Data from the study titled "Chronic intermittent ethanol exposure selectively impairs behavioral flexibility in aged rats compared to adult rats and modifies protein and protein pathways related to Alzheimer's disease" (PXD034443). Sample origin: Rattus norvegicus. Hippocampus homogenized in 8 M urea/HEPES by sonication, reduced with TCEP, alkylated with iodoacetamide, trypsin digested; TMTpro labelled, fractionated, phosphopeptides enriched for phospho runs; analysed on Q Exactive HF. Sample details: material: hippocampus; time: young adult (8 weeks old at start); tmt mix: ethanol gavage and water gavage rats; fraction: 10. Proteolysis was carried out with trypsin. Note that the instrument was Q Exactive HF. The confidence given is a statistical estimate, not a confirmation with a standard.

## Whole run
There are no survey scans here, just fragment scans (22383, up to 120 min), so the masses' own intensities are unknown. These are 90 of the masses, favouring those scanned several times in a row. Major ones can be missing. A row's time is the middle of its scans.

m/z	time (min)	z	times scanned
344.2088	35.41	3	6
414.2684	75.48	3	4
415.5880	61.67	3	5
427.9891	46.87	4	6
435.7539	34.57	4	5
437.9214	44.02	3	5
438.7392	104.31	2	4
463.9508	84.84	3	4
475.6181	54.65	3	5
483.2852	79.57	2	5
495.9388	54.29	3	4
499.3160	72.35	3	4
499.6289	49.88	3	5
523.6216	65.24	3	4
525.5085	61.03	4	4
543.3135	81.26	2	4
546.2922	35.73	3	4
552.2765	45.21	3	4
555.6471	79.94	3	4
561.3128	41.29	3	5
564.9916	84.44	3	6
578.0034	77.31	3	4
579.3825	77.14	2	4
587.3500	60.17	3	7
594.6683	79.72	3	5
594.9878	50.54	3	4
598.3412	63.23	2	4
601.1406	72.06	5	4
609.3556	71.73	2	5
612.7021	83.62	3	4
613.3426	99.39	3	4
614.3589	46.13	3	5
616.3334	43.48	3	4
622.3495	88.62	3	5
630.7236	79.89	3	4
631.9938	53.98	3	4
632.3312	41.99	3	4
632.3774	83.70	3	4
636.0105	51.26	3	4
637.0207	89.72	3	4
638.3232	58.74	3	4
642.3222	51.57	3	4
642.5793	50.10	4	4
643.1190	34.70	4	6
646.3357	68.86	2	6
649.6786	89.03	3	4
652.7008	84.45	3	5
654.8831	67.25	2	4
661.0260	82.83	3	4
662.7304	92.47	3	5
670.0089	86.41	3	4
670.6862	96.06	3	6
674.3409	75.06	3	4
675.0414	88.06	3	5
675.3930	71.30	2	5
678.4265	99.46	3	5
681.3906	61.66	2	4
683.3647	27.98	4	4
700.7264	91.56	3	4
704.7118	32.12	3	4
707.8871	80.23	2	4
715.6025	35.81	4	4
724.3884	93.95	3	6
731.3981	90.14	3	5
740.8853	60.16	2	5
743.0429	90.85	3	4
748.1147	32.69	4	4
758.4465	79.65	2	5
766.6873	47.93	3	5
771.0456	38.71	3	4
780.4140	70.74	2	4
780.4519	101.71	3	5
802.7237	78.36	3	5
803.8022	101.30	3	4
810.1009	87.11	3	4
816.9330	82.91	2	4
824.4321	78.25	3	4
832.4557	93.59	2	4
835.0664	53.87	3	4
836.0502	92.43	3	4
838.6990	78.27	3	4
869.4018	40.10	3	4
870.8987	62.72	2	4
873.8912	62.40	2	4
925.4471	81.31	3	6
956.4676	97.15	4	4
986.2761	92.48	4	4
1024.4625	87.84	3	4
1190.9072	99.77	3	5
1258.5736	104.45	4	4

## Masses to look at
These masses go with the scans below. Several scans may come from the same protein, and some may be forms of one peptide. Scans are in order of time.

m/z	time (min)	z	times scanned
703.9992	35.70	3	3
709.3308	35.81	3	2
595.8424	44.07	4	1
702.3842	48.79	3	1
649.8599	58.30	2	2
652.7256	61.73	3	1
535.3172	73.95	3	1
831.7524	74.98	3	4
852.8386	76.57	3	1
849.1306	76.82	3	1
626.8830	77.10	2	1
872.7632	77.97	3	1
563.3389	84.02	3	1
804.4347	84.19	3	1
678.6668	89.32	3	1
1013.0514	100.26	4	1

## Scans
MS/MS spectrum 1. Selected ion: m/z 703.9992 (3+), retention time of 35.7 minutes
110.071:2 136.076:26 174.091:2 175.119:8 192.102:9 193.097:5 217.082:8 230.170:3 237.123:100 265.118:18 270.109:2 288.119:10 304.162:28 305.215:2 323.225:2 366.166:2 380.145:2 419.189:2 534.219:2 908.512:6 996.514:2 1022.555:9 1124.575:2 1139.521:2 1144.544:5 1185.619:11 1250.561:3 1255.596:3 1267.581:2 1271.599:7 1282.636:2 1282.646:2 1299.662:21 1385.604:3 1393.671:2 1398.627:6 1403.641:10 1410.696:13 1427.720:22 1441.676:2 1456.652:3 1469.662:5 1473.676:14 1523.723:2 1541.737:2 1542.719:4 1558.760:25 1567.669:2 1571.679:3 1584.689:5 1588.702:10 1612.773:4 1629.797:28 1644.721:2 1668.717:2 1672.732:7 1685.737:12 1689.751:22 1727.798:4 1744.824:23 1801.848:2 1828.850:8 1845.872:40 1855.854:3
Fragment ions: 136.076 = imm. Y, 175.119 = y1, 217.082 = int. TD, 237.123 = a2, 265.118 = b2, 270.109 = int. TDA-H2O, 288.119 = int. TDA, 304.162 = y2, 305.215 = whole tag, 366.166 = b3, 380.145 = int. YTD, 419.189 = y3, 534.219 = b5-H2O, 908.512 = y5, 1022.555 = y6, 1185.619 = y7, 1282.636 = y8-NH3, 1299.662 = y8, 1410.696 = y9-NH3, 1427.720 = y9, 1541.737 = y10-NH3, 1558.760 = y10, 1612.773 = y11-NH3, 1629.797 = y11, 1727.798 = y12-NH3, 1744.824 = y12, 1828.850 = y13-NH3, 1845.872 = y13
Top candidate: TYTDAMQNYNGK(tmtpro)DER (0.99)

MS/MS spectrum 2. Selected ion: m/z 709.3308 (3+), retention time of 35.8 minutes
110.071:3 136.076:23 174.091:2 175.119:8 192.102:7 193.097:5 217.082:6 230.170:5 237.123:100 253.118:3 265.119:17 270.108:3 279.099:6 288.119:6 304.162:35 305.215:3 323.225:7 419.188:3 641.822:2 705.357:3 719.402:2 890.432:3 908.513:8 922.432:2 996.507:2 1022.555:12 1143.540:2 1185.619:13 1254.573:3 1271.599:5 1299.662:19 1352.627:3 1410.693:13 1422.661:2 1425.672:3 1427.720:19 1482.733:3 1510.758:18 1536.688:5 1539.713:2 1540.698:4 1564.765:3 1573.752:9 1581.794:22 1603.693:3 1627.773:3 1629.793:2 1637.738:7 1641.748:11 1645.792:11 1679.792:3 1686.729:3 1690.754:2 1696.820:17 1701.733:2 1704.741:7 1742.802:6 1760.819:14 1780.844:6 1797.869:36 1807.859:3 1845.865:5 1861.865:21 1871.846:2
Compared with scan 1, the neutral mass is about 15.99 Da heavier. Recurring here: that scan's y1, y2, y3, y5, y6, y7, y8 and y9. Shifted by that mass: scan 1's y11 to 1645.792, y12 to 1760.819, y13 to 1861.865.
Fragment ions: 136.076 = imm. Y, 175.119 = y1, 217.082 = int. TD, 237.123 = a2, 265.119 = b2, 270.108 = int. TDA-H2O, 288.119 = int. TDA, 304.162 = y2, 305.215 = whole tag, 419.188 = y3, 641.822 = y8-NH3²⁺, 705.357 = y9-H2O²⁺, 719.402 = int. NGK(tmtpro)D, 908.513 = y5, 922.432 = y13-H2O²⁺, 1022.555 = y6, 1185.619 = y7, 1299.662 = y8, 1410.693 = y9-NH3, 1427.720 = y9, 1510.758 = y10-CH4SO, 1581.794 = y11-CH4SO, 1627.773 = y11-H2O, 1645.792 = y11, 1696.820 = y12-CH4SO, 1742.802 = y12-H2O, 1760.819 = y12, 1797.869 = y13-CH4SO, 1861.865 = y13
Top candidate: TYTDAM(ox)QNYNGK(tmtpro)DER (0.99)

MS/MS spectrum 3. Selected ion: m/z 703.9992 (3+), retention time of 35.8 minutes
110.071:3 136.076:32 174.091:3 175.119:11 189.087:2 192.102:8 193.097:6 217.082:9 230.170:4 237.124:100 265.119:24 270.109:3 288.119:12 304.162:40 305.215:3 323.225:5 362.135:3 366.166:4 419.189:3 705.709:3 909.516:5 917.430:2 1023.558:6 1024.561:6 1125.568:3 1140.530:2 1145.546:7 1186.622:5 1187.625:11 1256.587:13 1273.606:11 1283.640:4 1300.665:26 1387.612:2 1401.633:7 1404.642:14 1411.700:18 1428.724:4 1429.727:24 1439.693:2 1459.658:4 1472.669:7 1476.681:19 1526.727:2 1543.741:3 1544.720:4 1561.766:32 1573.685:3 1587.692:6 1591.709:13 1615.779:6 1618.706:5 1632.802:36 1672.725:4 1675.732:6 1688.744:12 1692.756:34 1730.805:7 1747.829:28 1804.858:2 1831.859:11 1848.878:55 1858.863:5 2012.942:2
Fragment ions: 136.076 = imm. Y, 175.119 = y1, 237.124 = a2, 265.119 = b2, 270.109 = int. TDA-H2O, 288.119 = int. TDA, 304.162 = y2, 305.215 = whole tag, 366.166 = b3, 419.189 = y3
Top candidate: TYTDAMQNYNGK(tmtpro)DER (0.40); or anything else (0.60)

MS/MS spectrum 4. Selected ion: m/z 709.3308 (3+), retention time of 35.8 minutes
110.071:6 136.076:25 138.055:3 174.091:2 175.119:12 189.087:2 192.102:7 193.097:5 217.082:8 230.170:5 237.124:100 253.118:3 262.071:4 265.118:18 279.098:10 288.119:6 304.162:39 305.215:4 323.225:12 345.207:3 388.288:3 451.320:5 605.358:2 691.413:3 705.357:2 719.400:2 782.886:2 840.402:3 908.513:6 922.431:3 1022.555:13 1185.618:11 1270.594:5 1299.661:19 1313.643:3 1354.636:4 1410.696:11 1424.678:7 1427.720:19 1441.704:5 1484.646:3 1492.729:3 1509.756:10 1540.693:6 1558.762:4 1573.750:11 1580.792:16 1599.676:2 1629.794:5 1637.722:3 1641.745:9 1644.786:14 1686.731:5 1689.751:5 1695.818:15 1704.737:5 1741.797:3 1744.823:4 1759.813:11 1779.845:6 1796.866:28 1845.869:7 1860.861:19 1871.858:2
Same precursor as scan 2 and at about the same time. Shared peaks include scan 2's b2, y1, y2, y5, y6, y7, y8 and y9.
Fragment ions: 136.076 = imm. Y, 175.119 = y1, 189.087 = int. TD-CO, 217.082 = int. TD, 237.124 = a2, 265.118 = b2, 288.119 = int. TDA, 304.162 = y2, 305.215 = whole tag, 605.358 = int. GK(tmtpro)D, 705.357 = y9-H2O²⁺, 719.400 = int. NGK(tmtpro)D, 908.513 = y5, 922.431 = y13-H2O²⁺, 1022.555 = y6, 1185.618 = y7, 1299.661 = y8, 1410.696 = y9-NH3, 1427.720 = y9
Top candidate: TYTDAM(ox)QNYNGK(tmtpro)DER (0.99)

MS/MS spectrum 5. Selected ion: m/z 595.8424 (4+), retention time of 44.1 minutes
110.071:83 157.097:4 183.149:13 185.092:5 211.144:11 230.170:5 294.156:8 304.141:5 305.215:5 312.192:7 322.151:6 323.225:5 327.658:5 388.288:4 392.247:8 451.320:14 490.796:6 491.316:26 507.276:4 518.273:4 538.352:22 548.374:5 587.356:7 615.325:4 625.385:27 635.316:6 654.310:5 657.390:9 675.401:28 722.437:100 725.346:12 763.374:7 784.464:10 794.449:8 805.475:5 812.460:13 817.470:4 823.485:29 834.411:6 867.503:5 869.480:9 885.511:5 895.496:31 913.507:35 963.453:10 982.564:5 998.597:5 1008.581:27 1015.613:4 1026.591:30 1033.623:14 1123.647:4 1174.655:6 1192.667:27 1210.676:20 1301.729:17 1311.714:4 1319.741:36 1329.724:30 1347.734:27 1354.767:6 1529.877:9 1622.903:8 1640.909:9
Fragment ions: 110.071 = imm. H, 157.097 = int. PS-CO, 183.149 = int. LP-CO, 185.092 = int. PS, 211.144 = int. LP, 304.141 = int. PSH-H2O, 305.215 = whole tag, 312.192 = int. TLP, 322.151 = int. PSH, 392.247 = b1, 451.320 = y1, 491.316 = b2, 538.352 = y2, 625.385 = y3, 657.390 = b4-H2O, 675.401 = b4, 722.437 = y4, 784.464 = a5, 794.449 = b5-H2O, 805.475 = y5-H2O, 812.460 = b5, 823.485 = y5, 869.480 = b14-H2O²⁺, 885.511 = a6, 895.496 = b6-H2O, 913.507 = b6, 998.597 = a7, 1008.581 = b7-H2O, 1015.613 = y7-H2O, 1026.591 = b7, 1033.623 = y7, 1123.647 = b8, 1192.667 = b9-H2O, 1210.676 = b9, 1319.741 = a10, 1329.724 = b10-H2O, 1347.734 = b10, 1354.767 = y10, 1640.909 = b13-H2O
Top candidate: (tmtpro)-SVPSHTLPSHPLTPSSK(tmtpro) (0.99)

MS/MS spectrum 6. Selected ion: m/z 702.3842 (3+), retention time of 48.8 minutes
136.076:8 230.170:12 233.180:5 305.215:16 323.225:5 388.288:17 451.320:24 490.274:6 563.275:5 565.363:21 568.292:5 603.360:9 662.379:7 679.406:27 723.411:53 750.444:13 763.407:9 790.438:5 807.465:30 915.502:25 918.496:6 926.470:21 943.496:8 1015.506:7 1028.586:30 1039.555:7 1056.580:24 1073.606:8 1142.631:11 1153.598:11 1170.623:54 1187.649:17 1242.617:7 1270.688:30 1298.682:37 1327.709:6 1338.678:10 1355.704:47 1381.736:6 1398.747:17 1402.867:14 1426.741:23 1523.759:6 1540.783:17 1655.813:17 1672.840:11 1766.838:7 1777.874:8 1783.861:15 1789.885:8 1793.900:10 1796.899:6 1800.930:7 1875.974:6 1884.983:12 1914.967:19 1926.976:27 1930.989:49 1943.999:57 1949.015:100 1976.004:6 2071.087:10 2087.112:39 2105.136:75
Fragment ions: 136.076 = imm. Y, 305.215 = whole tag, 451.320 = y1, 565.363 = y2, 662.379 = y3-NH3, 679.406 = y3, 723.411 = b3, 750.444 = y4, 763.407 = b4-NH3, 790.438 = y5-NH3, 807.465 = y5, 915.502 = a5, 918.496 = y6-NH3, 926.470 = b5-NH3, 943.496 = b5, 1028.586 = a6, 1039.555 = b6-NH3, 1056.580 = b6, 1142.631 = a7, 1153.598 = b7-NH3, 1170.623 = b7, 1270.688 = a8, 1298.682 = b8, 1327.709 = a9, 1338.678 = b9-NH3, 1355.704 = b9, 1398.747 = a10, 1426.741 = b10, 1523.759 = b11-NH3, 1540.783 = b11, 2105.136 = precursor
Top candidate: (tmtpro)-RFDGYLNQGANNK(tmtpro) (0.99)

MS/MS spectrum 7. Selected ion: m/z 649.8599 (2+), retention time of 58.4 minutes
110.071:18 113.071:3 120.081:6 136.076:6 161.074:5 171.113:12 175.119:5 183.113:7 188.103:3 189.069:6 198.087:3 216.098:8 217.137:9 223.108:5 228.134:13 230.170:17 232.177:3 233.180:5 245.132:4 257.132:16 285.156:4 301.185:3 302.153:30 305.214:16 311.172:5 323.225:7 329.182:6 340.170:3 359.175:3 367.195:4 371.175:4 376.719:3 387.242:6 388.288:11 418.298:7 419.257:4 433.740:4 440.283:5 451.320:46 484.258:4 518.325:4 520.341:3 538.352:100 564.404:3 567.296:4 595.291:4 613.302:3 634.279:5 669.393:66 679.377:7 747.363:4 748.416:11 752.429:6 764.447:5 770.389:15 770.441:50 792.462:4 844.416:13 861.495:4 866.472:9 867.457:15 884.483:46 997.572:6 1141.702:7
Fragment ions: no assignments
Top candidate: no reliable match

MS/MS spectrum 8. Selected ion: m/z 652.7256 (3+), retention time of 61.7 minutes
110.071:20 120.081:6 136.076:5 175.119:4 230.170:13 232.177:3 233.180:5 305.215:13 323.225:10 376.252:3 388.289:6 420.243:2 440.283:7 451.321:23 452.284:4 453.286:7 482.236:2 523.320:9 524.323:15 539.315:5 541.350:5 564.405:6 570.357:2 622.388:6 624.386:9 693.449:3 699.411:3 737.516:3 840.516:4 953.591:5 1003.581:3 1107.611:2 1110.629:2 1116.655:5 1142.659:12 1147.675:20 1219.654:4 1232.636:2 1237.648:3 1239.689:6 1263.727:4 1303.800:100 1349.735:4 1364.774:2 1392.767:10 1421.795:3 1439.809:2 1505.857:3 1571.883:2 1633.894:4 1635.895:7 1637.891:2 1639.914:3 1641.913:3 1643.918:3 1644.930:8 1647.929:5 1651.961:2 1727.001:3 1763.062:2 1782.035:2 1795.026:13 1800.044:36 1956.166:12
Fragment ions: 120.081 = imm. F, 136.076 = imm. Y, 305.215 = whole tag, 451.321 = y1, 564.405 = y2, 693.449 = y3, 737.516 = b1, 840.516 = y4, 953.591 = b3, 1003.581 = y5, 1116.655 = b4, 1219.654 = y7, 1263.727 = b5, 1364.774 = a6, 1392.767 = b6, 1505.857 = b7, 1956.166 = precursor
Top candidate: (tmtpro)-K(tmtpro)SEYFELK(tmtpro) (0.99)

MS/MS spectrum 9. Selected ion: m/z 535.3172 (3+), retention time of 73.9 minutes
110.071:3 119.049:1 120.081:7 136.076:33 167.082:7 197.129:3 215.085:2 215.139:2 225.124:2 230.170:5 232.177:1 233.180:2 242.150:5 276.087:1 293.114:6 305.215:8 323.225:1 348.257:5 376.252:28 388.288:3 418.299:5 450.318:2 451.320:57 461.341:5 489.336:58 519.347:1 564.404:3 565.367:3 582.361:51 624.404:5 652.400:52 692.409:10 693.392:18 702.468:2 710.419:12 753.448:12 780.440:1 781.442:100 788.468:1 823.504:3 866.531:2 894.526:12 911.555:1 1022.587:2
Fragment ions: 136.076 = imm. Y, 242.150 = int. LQ, 293.114 = int. YE, 305.215 = whole tag, 348.257 = a1, 376.252 = b1, 451.320 = y1, 461.341 = a2, 489.336 = b2, 582.361 = y2, 624.404 = a3, 652.400 = b3, 692.409 = y3-H2O, 693.392 = y3-NH3, 710.419 = y3, 753.448 = a4, 781.442 = b4, 823.504 = y4, 866.531 = a5, 894.526 = b5, 1022.587 = b6
Top candidate: (tmtpro)-AIYELQMK(tmtpro) (0.99)

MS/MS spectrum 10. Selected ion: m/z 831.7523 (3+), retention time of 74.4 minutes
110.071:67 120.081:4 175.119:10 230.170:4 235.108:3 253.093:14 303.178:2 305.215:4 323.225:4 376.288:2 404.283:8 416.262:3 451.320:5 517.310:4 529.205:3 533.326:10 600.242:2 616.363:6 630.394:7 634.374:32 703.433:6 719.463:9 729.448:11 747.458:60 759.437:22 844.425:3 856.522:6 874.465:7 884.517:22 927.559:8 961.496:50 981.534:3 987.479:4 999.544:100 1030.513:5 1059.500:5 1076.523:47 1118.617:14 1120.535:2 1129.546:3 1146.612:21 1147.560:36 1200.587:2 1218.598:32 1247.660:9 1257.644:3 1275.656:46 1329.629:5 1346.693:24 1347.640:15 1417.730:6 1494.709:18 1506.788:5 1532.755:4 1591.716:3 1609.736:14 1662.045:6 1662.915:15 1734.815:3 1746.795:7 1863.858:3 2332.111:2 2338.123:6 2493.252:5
Fragment ions: 110.071 = imm. H, 120.081 = imm. F, 175.119 = y1, 253.093 = int. HD, 303.178 = y2, 305.215 = whole tag, 376.288 = a1, 404.283 = b1, 416.262 = y3, 517.310 = y4, 529.205 = int. HDFE, 533.326 = b2, 616.363 = b3-H2O, 630.394 = y5, 634.374 = b3, 719.463 = a4, 729.448 = b4-H2O, 747.458 = b4, 759.437 = y6, 856.522 = a5, 874.465 = y7, 884.517 = b5, 961.496 = y8, 981.534 = b6-H2O, 999.544 = b6, 1059.500 = y9-NH3, 1076.523 = y9, 1118.617 = a7, 1129.546 = y10-H2O, 1146.612 = b7, 1147.560 = y10, 1200.587 = y11-H2O, 1218.598 = y11, 1247.660 = a8, 1257.644 = b8-H2O, 1275.656 = b8, 1329.629 = y12-H2O, 1346.693 = b9, 1347.640 = y12, 1417.730 = b10, 1494.709 = y13, 1532.755 = b11, 1591.716 = y14-H2O, 1609.736 = y14, 1734.815 = b13, 1746.795 = y15, 1863.858 = b14, 2493.252 = precursor
Top candidate: (tmtpro)-VETLHDFEAAN(deam)SDELTLQR (0.99)

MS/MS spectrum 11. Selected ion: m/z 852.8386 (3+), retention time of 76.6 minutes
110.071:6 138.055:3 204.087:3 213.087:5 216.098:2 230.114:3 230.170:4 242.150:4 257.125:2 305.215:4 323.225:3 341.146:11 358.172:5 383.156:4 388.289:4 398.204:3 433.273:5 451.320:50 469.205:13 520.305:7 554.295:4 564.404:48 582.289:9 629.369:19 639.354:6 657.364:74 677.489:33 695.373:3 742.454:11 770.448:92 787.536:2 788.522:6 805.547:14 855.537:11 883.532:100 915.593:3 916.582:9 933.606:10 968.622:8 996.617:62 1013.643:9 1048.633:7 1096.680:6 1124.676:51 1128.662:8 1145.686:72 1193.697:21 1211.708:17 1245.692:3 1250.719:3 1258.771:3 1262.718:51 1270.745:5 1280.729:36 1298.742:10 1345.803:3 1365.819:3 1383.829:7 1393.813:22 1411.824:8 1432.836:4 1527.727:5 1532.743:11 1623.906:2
Fragment ions: 110.071 = imm. H, 213.087 = int. PD, 216.098 = int. QS, 242.150 = int. LQ, 257.125 = int. QQ, 305.215 = whole tag, 341.146 = int. PDQ, 433.273 = b1, 451.320 = y1, 469.205 = int. PDQQ, 520.305 = b2, 564.404 = y2, 582.289 = int. PDQQL, 629.369 = a3, 639.354 = b3-H2O, 657.364 = b3, 677.489 = y3, 695.373 = int. PDQQLL, 742.454 = a4, 770.448 = b4, 787.536 = y4-H2O, 788.522 = y4-NH3, 805.547 = y4, 855.537 = a5, 883.532 = b5, 916.582 = y5-NH3, 933.606 = y5, 968.622 = a6, 996.617 = b6, 1048.633 = y6, 1096.680 = a7, 1124.676 = b7, 1128.662 = y7-NH3, 1145.686 = y7, 1193.697 = b8-H2O, 1211.708 = b8, 1258.771 = y8, 1270.745 = a9, 1280.729 = b9-H2O, 1298.742 = b9, 1345.803 = y9, 1383.829 = a10, 1393.813 = b10-H2O, 1411.824 = b10, 1432.836 = y10, 1623.906 = b12
Top candidate: (tmtpro)-QSHLLLQSSLPDQQLLK(tmtpro) (0.99)

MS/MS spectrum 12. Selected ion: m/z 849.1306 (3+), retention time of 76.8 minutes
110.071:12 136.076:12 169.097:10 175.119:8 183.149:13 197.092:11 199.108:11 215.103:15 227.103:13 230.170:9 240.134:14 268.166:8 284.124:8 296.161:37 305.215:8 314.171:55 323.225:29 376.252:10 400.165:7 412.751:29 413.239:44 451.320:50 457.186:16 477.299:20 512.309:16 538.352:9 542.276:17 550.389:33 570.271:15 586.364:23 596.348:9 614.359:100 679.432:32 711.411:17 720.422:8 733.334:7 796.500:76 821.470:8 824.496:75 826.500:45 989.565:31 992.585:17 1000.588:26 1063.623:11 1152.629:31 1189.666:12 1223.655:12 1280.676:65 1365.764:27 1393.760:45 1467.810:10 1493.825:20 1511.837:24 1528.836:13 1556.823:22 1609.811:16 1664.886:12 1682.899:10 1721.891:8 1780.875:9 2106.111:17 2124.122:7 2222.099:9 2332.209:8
Fragment ions: 110.071 = imm. H, 136.076 = imm. Y, 169.097 = int. PA, 240.134 = int. PAA, 305.215 = whole tag, 376.252 = b1, 400.165 = int. PAAC(cam), 412.751 = b5²⁺, 451.320 = y1, 457.186 = int. PAAC(cam)G, 477.299 = b2, 550.389 = y2, 570.271 = int. PAAC(cam)GI, 586.364 = a3, 596.348 = b3-H2O, 614.359 = b3, 679.432 = y3, 711.411 = b4, 796.500 = a5, 824.496 = b5, 826.500 = y4, 989.565 = y5, 992.585 = b7, 1063.623 = b8, 1152.629 = y6, 1223.655 = b9, 1280.676 = b10, 1365.764 = a11, 1393.760 = b11, 1528.836 = a12, 1556.823 = b12, 1721.891 = y12
Top candidate: (tmtpro)-ATHPIPAAC(cam)GIYYFEVK(tmtpro) (0.99)

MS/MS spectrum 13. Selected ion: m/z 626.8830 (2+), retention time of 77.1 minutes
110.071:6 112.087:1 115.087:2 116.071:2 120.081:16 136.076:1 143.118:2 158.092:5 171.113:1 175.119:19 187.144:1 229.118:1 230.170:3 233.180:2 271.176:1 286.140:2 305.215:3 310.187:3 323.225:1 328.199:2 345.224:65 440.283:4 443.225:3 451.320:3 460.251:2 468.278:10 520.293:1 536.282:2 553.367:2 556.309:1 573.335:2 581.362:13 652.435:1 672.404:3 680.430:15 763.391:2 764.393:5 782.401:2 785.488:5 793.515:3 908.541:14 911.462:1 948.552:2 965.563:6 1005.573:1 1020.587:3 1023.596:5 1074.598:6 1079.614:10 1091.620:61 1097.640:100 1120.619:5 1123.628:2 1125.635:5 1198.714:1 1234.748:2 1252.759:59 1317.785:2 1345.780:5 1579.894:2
Fragment ions: 112.087 = imm. R-NH3, 136.076 = imm. Y, 158.092 = y1-NH3, 175.119 = y1, 271.176 = y2-NH3, 286.140 = int. IDG, 305.215 = whole tag, 328.199 = y3-NH3, 345.224 = y3, 440.283 = a1, 443.225 = y4-NH3, 460.251 = y4, 468.278 = b1, 553.367 = a2, 556.309 = y5-NH3, 573.335 = y5, 581.362 = b2, 652.435 = a3, 672.404 = y6, 680.430 = b3, 785.488 = y7, 793.515 = b4, 908.541 = b5, 965.563 = b6, 1252.759 = precursor
Top candidate: (tmtpro)-YIVIDGLR (0.99)

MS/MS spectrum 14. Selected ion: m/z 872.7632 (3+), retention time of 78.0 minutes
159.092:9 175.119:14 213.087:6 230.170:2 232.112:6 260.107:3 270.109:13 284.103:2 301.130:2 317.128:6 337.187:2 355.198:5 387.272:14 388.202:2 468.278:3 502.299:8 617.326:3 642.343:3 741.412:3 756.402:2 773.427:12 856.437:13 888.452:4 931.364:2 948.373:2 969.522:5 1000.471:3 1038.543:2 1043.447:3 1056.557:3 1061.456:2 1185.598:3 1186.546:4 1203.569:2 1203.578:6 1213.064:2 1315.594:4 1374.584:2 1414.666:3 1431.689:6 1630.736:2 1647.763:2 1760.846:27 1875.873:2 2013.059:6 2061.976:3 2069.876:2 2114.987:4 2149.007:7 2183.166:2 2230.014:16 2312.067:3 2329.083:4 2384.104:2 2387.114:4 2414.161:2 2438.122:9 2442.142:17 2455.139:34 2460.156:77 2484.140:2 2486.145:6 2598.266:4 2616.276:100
Fragment ions: 159.092 = imm. W, 175.119 = y1, 387.272 = y3, 468.278 = b1, 502.299 = y4, 617.326 = y5, 642.343 = b3, 741.412 = b4, 756.402 = y6-NH3, 773.427 = y6, 856.437 = b5, 888.452 = y7, 969.522 = b6, 1038.543 = b7-H2O, 1056.557 = b7, 1185.598 = b8, 1186.546 = y9-NH3, 1203.578 = y9, 1213.064 = b18-NH3²⁺, 1315.594 = y10-NH3, 1414.666 = y11-NH3, 1431.689 = y11, 1630.736 = y13-NH3, 1647.763 = y13, 1760.846 = y14, 1875.873 = y15, 2061.976 = y17, 2114.987 = b15, 2149.007 = y18, 2230.014 = b16, 2312.067 = b17-NH3, 2329.083 = b17, 2616.276 = precursor
Top candidate: (tmtpro)-YSSVDLSEVEWEDRDDVLR (0.99)

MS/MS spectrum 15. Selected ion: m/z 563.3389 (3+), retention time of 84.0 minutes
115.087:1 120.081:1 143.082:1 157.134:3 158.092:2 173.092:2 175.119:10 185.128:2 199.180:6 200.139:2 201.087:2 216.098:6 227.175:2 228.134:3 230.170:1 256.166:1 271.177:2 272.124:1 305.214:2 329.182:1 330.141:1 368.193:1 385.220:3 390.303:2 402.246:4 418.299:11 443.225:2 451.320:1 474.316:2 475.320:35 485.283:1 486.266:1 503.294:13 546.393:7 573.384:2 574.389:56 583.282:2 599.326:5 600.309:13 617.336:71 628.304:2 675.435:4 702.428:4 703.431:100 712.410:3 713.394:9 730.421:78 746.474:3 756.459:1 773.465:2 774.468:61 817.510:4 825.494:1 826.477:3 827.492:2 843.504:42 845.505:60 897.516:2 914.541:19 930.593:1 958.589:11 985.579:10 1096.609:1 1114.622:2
Fragment ions: 115.087 = int. AA-CO, 143.082 = int. AA, 157.134 = int. AL-CO, 158.092 = y1-NH3, 173.092 = int. EA-CO, 175.119 = y1, 185.128 = int. AL, 199.180 = int. LI-CO, 200.139 = int. IN-CO, 201.087 = int. EA, 216.098 = int. NT, 227.175 = int. LI, 228.134 = int. IN, 256.166 = int. AAL, 271.177 = y2-NH3, 272.124 = int. EAA, 305.214 = whole tag, 329.182 = int. INT, 330.141 = int. NTN, 385.220 = y3-NH3, 390.303 = a1, 402.246 = y3, 418.299 = b1, 443.225 = int. INTN, 475.320 = b2, 485.283 = y4-H2O, 486.266 = y4-NH3, 503.294 = y4, 546.393 = a3, 574.389 = b3, 599.326 = y5-H2O, 600.309 = y5-NH3, 617.336 = y5, 675.435 = a4, 703.431 = b4, 712.410 = y6-H2O, 713.394 = y6-NH3, 730.421 = y6, 746.474 = a5, 756.459 = b5-H2O, 774.468 = b5, 817.510 = a6, 825.494 = y7-H2O, 826.477 = y7-NH3, 827.492 = b6-H2O, 843.504 = y7, 845.505 = b6, 897.516 = y8-NH3, 914.541 = y8, 930.593 = a7, 958.589 = b7, 985.579 = y9, 1096.609 = y10-H2O, 1114.622 = y10
Top candidate: (tmtpro)-LGVEAALINTNLR (0.99)

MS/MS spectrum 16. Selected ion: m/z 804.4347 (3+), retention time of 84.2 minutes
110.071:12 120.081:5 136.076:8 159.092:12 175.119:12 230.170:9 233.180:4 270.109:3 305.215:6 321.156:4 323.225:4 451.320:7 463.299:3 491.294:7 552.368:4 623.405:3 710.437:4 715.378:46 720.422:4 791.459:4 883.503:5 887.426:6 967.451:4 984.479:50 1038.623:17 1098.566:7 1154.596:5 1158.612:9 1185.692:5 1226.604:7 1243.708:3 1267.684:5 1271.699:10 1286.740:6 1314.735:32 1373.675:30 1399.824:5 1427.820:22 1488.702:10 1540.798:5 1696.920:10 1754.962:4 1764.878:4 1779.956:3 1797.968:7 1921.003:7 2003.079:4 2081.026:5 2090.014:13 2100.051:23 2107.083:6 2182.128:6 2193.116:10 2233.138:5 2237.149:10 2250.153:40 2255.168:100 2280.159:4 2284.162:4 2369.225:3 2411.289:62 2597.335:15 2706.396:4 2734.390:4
Fragment ions: 120.081 = imm. F, 136.076 = imm. Y, 159.092 = imm. W, 175.119 = y1, 270.109 = int. PGD, 305.215 = whole tag, 321.156 = y2-NH3, 463.299 = a1, 491.294 = b1, 715.378 = y5, 887.426 = y7, 967.451 = y8-NH3, 984.479 = y8, 1038.623 = b3, 1185.692 = b4, 1226.604 = y10, 1286.740 = a5, 1314.735 = b5, 1373.675 = y11, 1399.824 = a6, 1427.820 = b6, 1488.702 = y12, 1696.920 = b9, 1779.956 = b10-H2O, 1797.968 = b10, 1921.003 = y13, 2411.289 = precursor
Top candidate: (tmtpro)-WK(tmtpro)DFELPGDTLYYR (0.99)

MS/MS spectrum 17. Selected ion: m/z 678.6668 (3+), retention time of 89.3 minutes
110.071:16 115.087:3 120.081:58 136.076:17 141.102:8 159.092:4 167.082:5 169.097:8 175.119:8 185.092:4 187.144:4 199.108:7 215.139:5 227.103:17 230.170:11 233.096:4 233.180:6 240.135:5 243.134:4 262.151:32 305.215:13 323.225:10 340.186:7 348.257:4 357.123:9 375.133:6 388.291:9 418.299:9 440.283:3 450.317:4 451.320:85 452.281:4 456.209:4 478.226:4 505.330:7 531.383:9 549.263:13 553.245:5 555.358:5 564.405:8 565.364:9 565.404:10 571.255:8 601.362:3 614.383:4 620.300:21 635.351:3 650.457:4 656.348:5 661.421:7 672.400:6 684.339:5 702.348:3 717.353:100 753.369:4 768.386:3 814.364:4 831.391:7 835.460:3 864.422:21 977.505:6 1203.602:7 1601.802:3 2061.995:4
Fragment ions: 120.081 = imm. F, 141.102 = int. PA-CO, 169.097 = int. PA, 175.119 = y1, 187.144 = int. LT-CO, 199.108 = int. EP-CO, 215.139 = int. LT, 227.103 = int. EP, 233.096 = a2, 240.135 = int. PAA, 243.134 = int. LE, 262.151 = y2, 340.186 = int. LEP, 357.123 = b3-H2O, 375.133 = b3, 456.209 = int. PAATD, 478.226 = y4, 549.263 = y5, 571.255 = b5-H2O, 620.300 = y6, 684.339 = b6-H2O, 702.348 = b6, 717.353 = y7, 814.364 = b7-NH3, 831.391 = b7, 864.422 = y8, 977.505 = y9, 1203.602 = y11
Top candidate: EMNLTLEPEIFPAATDSR (0.99)

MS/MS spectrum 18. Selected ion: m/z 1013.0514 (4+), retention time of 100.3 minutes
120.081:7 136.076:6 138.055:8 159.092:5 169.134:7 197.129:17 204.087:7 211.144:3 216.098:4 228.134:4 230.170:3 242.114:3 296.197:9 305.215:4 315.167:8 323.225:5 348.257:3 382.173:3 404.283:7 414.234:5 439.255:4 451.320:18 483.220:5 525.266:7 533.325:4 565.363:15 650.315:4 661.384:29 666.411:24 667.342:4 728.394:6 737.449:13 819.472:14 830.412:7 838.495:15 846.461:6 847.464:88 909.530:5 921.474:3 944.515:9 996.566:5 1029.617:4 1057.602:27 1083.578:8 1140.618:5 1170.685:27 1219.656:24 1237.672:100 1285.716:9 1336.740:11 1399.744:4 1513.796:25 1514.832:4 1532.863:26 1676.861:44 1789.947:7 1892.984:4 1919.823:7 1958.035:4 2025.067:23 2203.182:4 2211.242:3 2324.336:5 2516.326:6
Fragment ions: 136.076 = imm. Y, 159.092 = imm. W, 169.134 = int. VP-CO, 197.129 = int. VP, 211.144 = int. PL, 216.098 = int. TN, 228.134 = int. VQ, 242.114 = int. PGS, 296.197 = int. VPV, 305.215 = whole tag, 315.167 = int. SVQ, 404.283 = b1, 414.234 = int. SVQV, 439.255 = int. PLID, 451.320 = y1, 533.325 = b2, 565.363 = y2, 661.384 = b4, 666.411 = y3, 667.342 = int. PLIDNN, 737.449 = y4, 819.472 = a5, 838.495 = y5, 847.464 = b5, 909.530 = y6, 944.515 = b6, 996.566 = y7, 1057.602 = b7, 1140.618 = y9, 1170.685 = b8, 1219.656 = y10-H2O, 1237.672 = y10, 1285.716 = b9, 1336.740 = y11, 1399.744 = b10, 1513.796 = b11, 1532.863 = y13, 1676.861 = b12, 1789.947 = b13, 1958.035 = b15-H2O, 2203.182 = b17
Top candidate: (tmtpro)-VEGAWPLIDNNYLSVQVTNVPVVPGSSATATNK(tmtpro) (0.99)

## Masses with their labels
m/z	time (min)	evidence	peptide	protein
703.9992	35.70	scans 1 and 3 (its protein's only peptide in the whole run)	TYTDAMQNYNGK(tmtpro)DER	Tspan7 (rests on one peptide)
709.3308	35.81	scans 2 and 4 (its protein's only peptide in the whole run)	TYTDAM(ox)QNYNGK(tmtpro)DER	Tspan7 (rests on one peptide)
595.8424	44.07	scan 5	(tmtpro)-SVPSHTLPSHPLTPSSK(tmtpro)	Arhgef7
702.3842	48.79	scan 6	(tmtpro)-RFDGYLNQGANNK(tmtpro)	Slc27a4
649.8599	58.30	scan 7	no label	-
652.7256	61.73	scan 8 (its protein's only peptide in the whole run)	(tmtpro)-K(tmtpro)SEYFELK(tmtpro)	Slitrk4 (rests on one peptide)
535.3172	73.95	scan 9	(tmtpro)-AIYELQMK(tmtpro)	Zzef1
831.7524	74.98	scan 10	(tmtpro)-VETLHDFEAAN(deam)SDELTLQR	Amph
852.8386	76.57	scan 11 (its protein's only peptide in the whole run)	(tmtpro)-QSHLLLQSSLPDQQLLK(tmtpro)	Shtn1 (rests on one peptide)
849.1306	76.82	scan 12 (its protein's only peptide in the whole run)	(tmtpro)-ATHPIPAAC(cam)GIYYFEVK(tmtpro)	Ranbp10 (rests on one peptide)
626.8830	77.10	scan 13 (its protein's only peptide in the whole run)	(tmtpro)-YIVIDGLR	Lrrc8a (rests on one peptide)
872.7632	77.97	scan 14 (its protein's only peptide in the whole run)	(tmtpro)-YSSVDLSEVEWEDRDDVLR	Cacna2d3 (rests on one peptide)
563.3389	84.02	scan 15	(tmtpro)-LGVEAALINTNLR	Slc27a4
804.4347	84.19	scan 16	(tmtpro)-WK(tmtpro)DFELPGDTLYYR	Zzef1
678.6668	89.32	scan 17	EMNLTLEPEIFPAATDSR	Acy1a
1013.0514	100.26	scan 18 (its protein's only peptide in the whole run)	(tmtpro)-VEGAWPLIDNNYLSVQVTNVPVVPGSSATATNK(tmtpro)	Rgmb (rests on one peptide)

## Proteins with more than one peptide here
- Scans 6 and 15: 2 peptides of Arachidonate--CoA ligase (Slc27a4, A6JTS4). These scans cover residues 149-161 and 459-471 of its 643 residues.
- Scans 9 and 16: 2 peptides of Zinc finger ZZ-type and EF-hand domain containing 1 (Zzef1, D3ZG78). These scans cover residues 2487-2494 and 2769-2782 of its 2965 residues.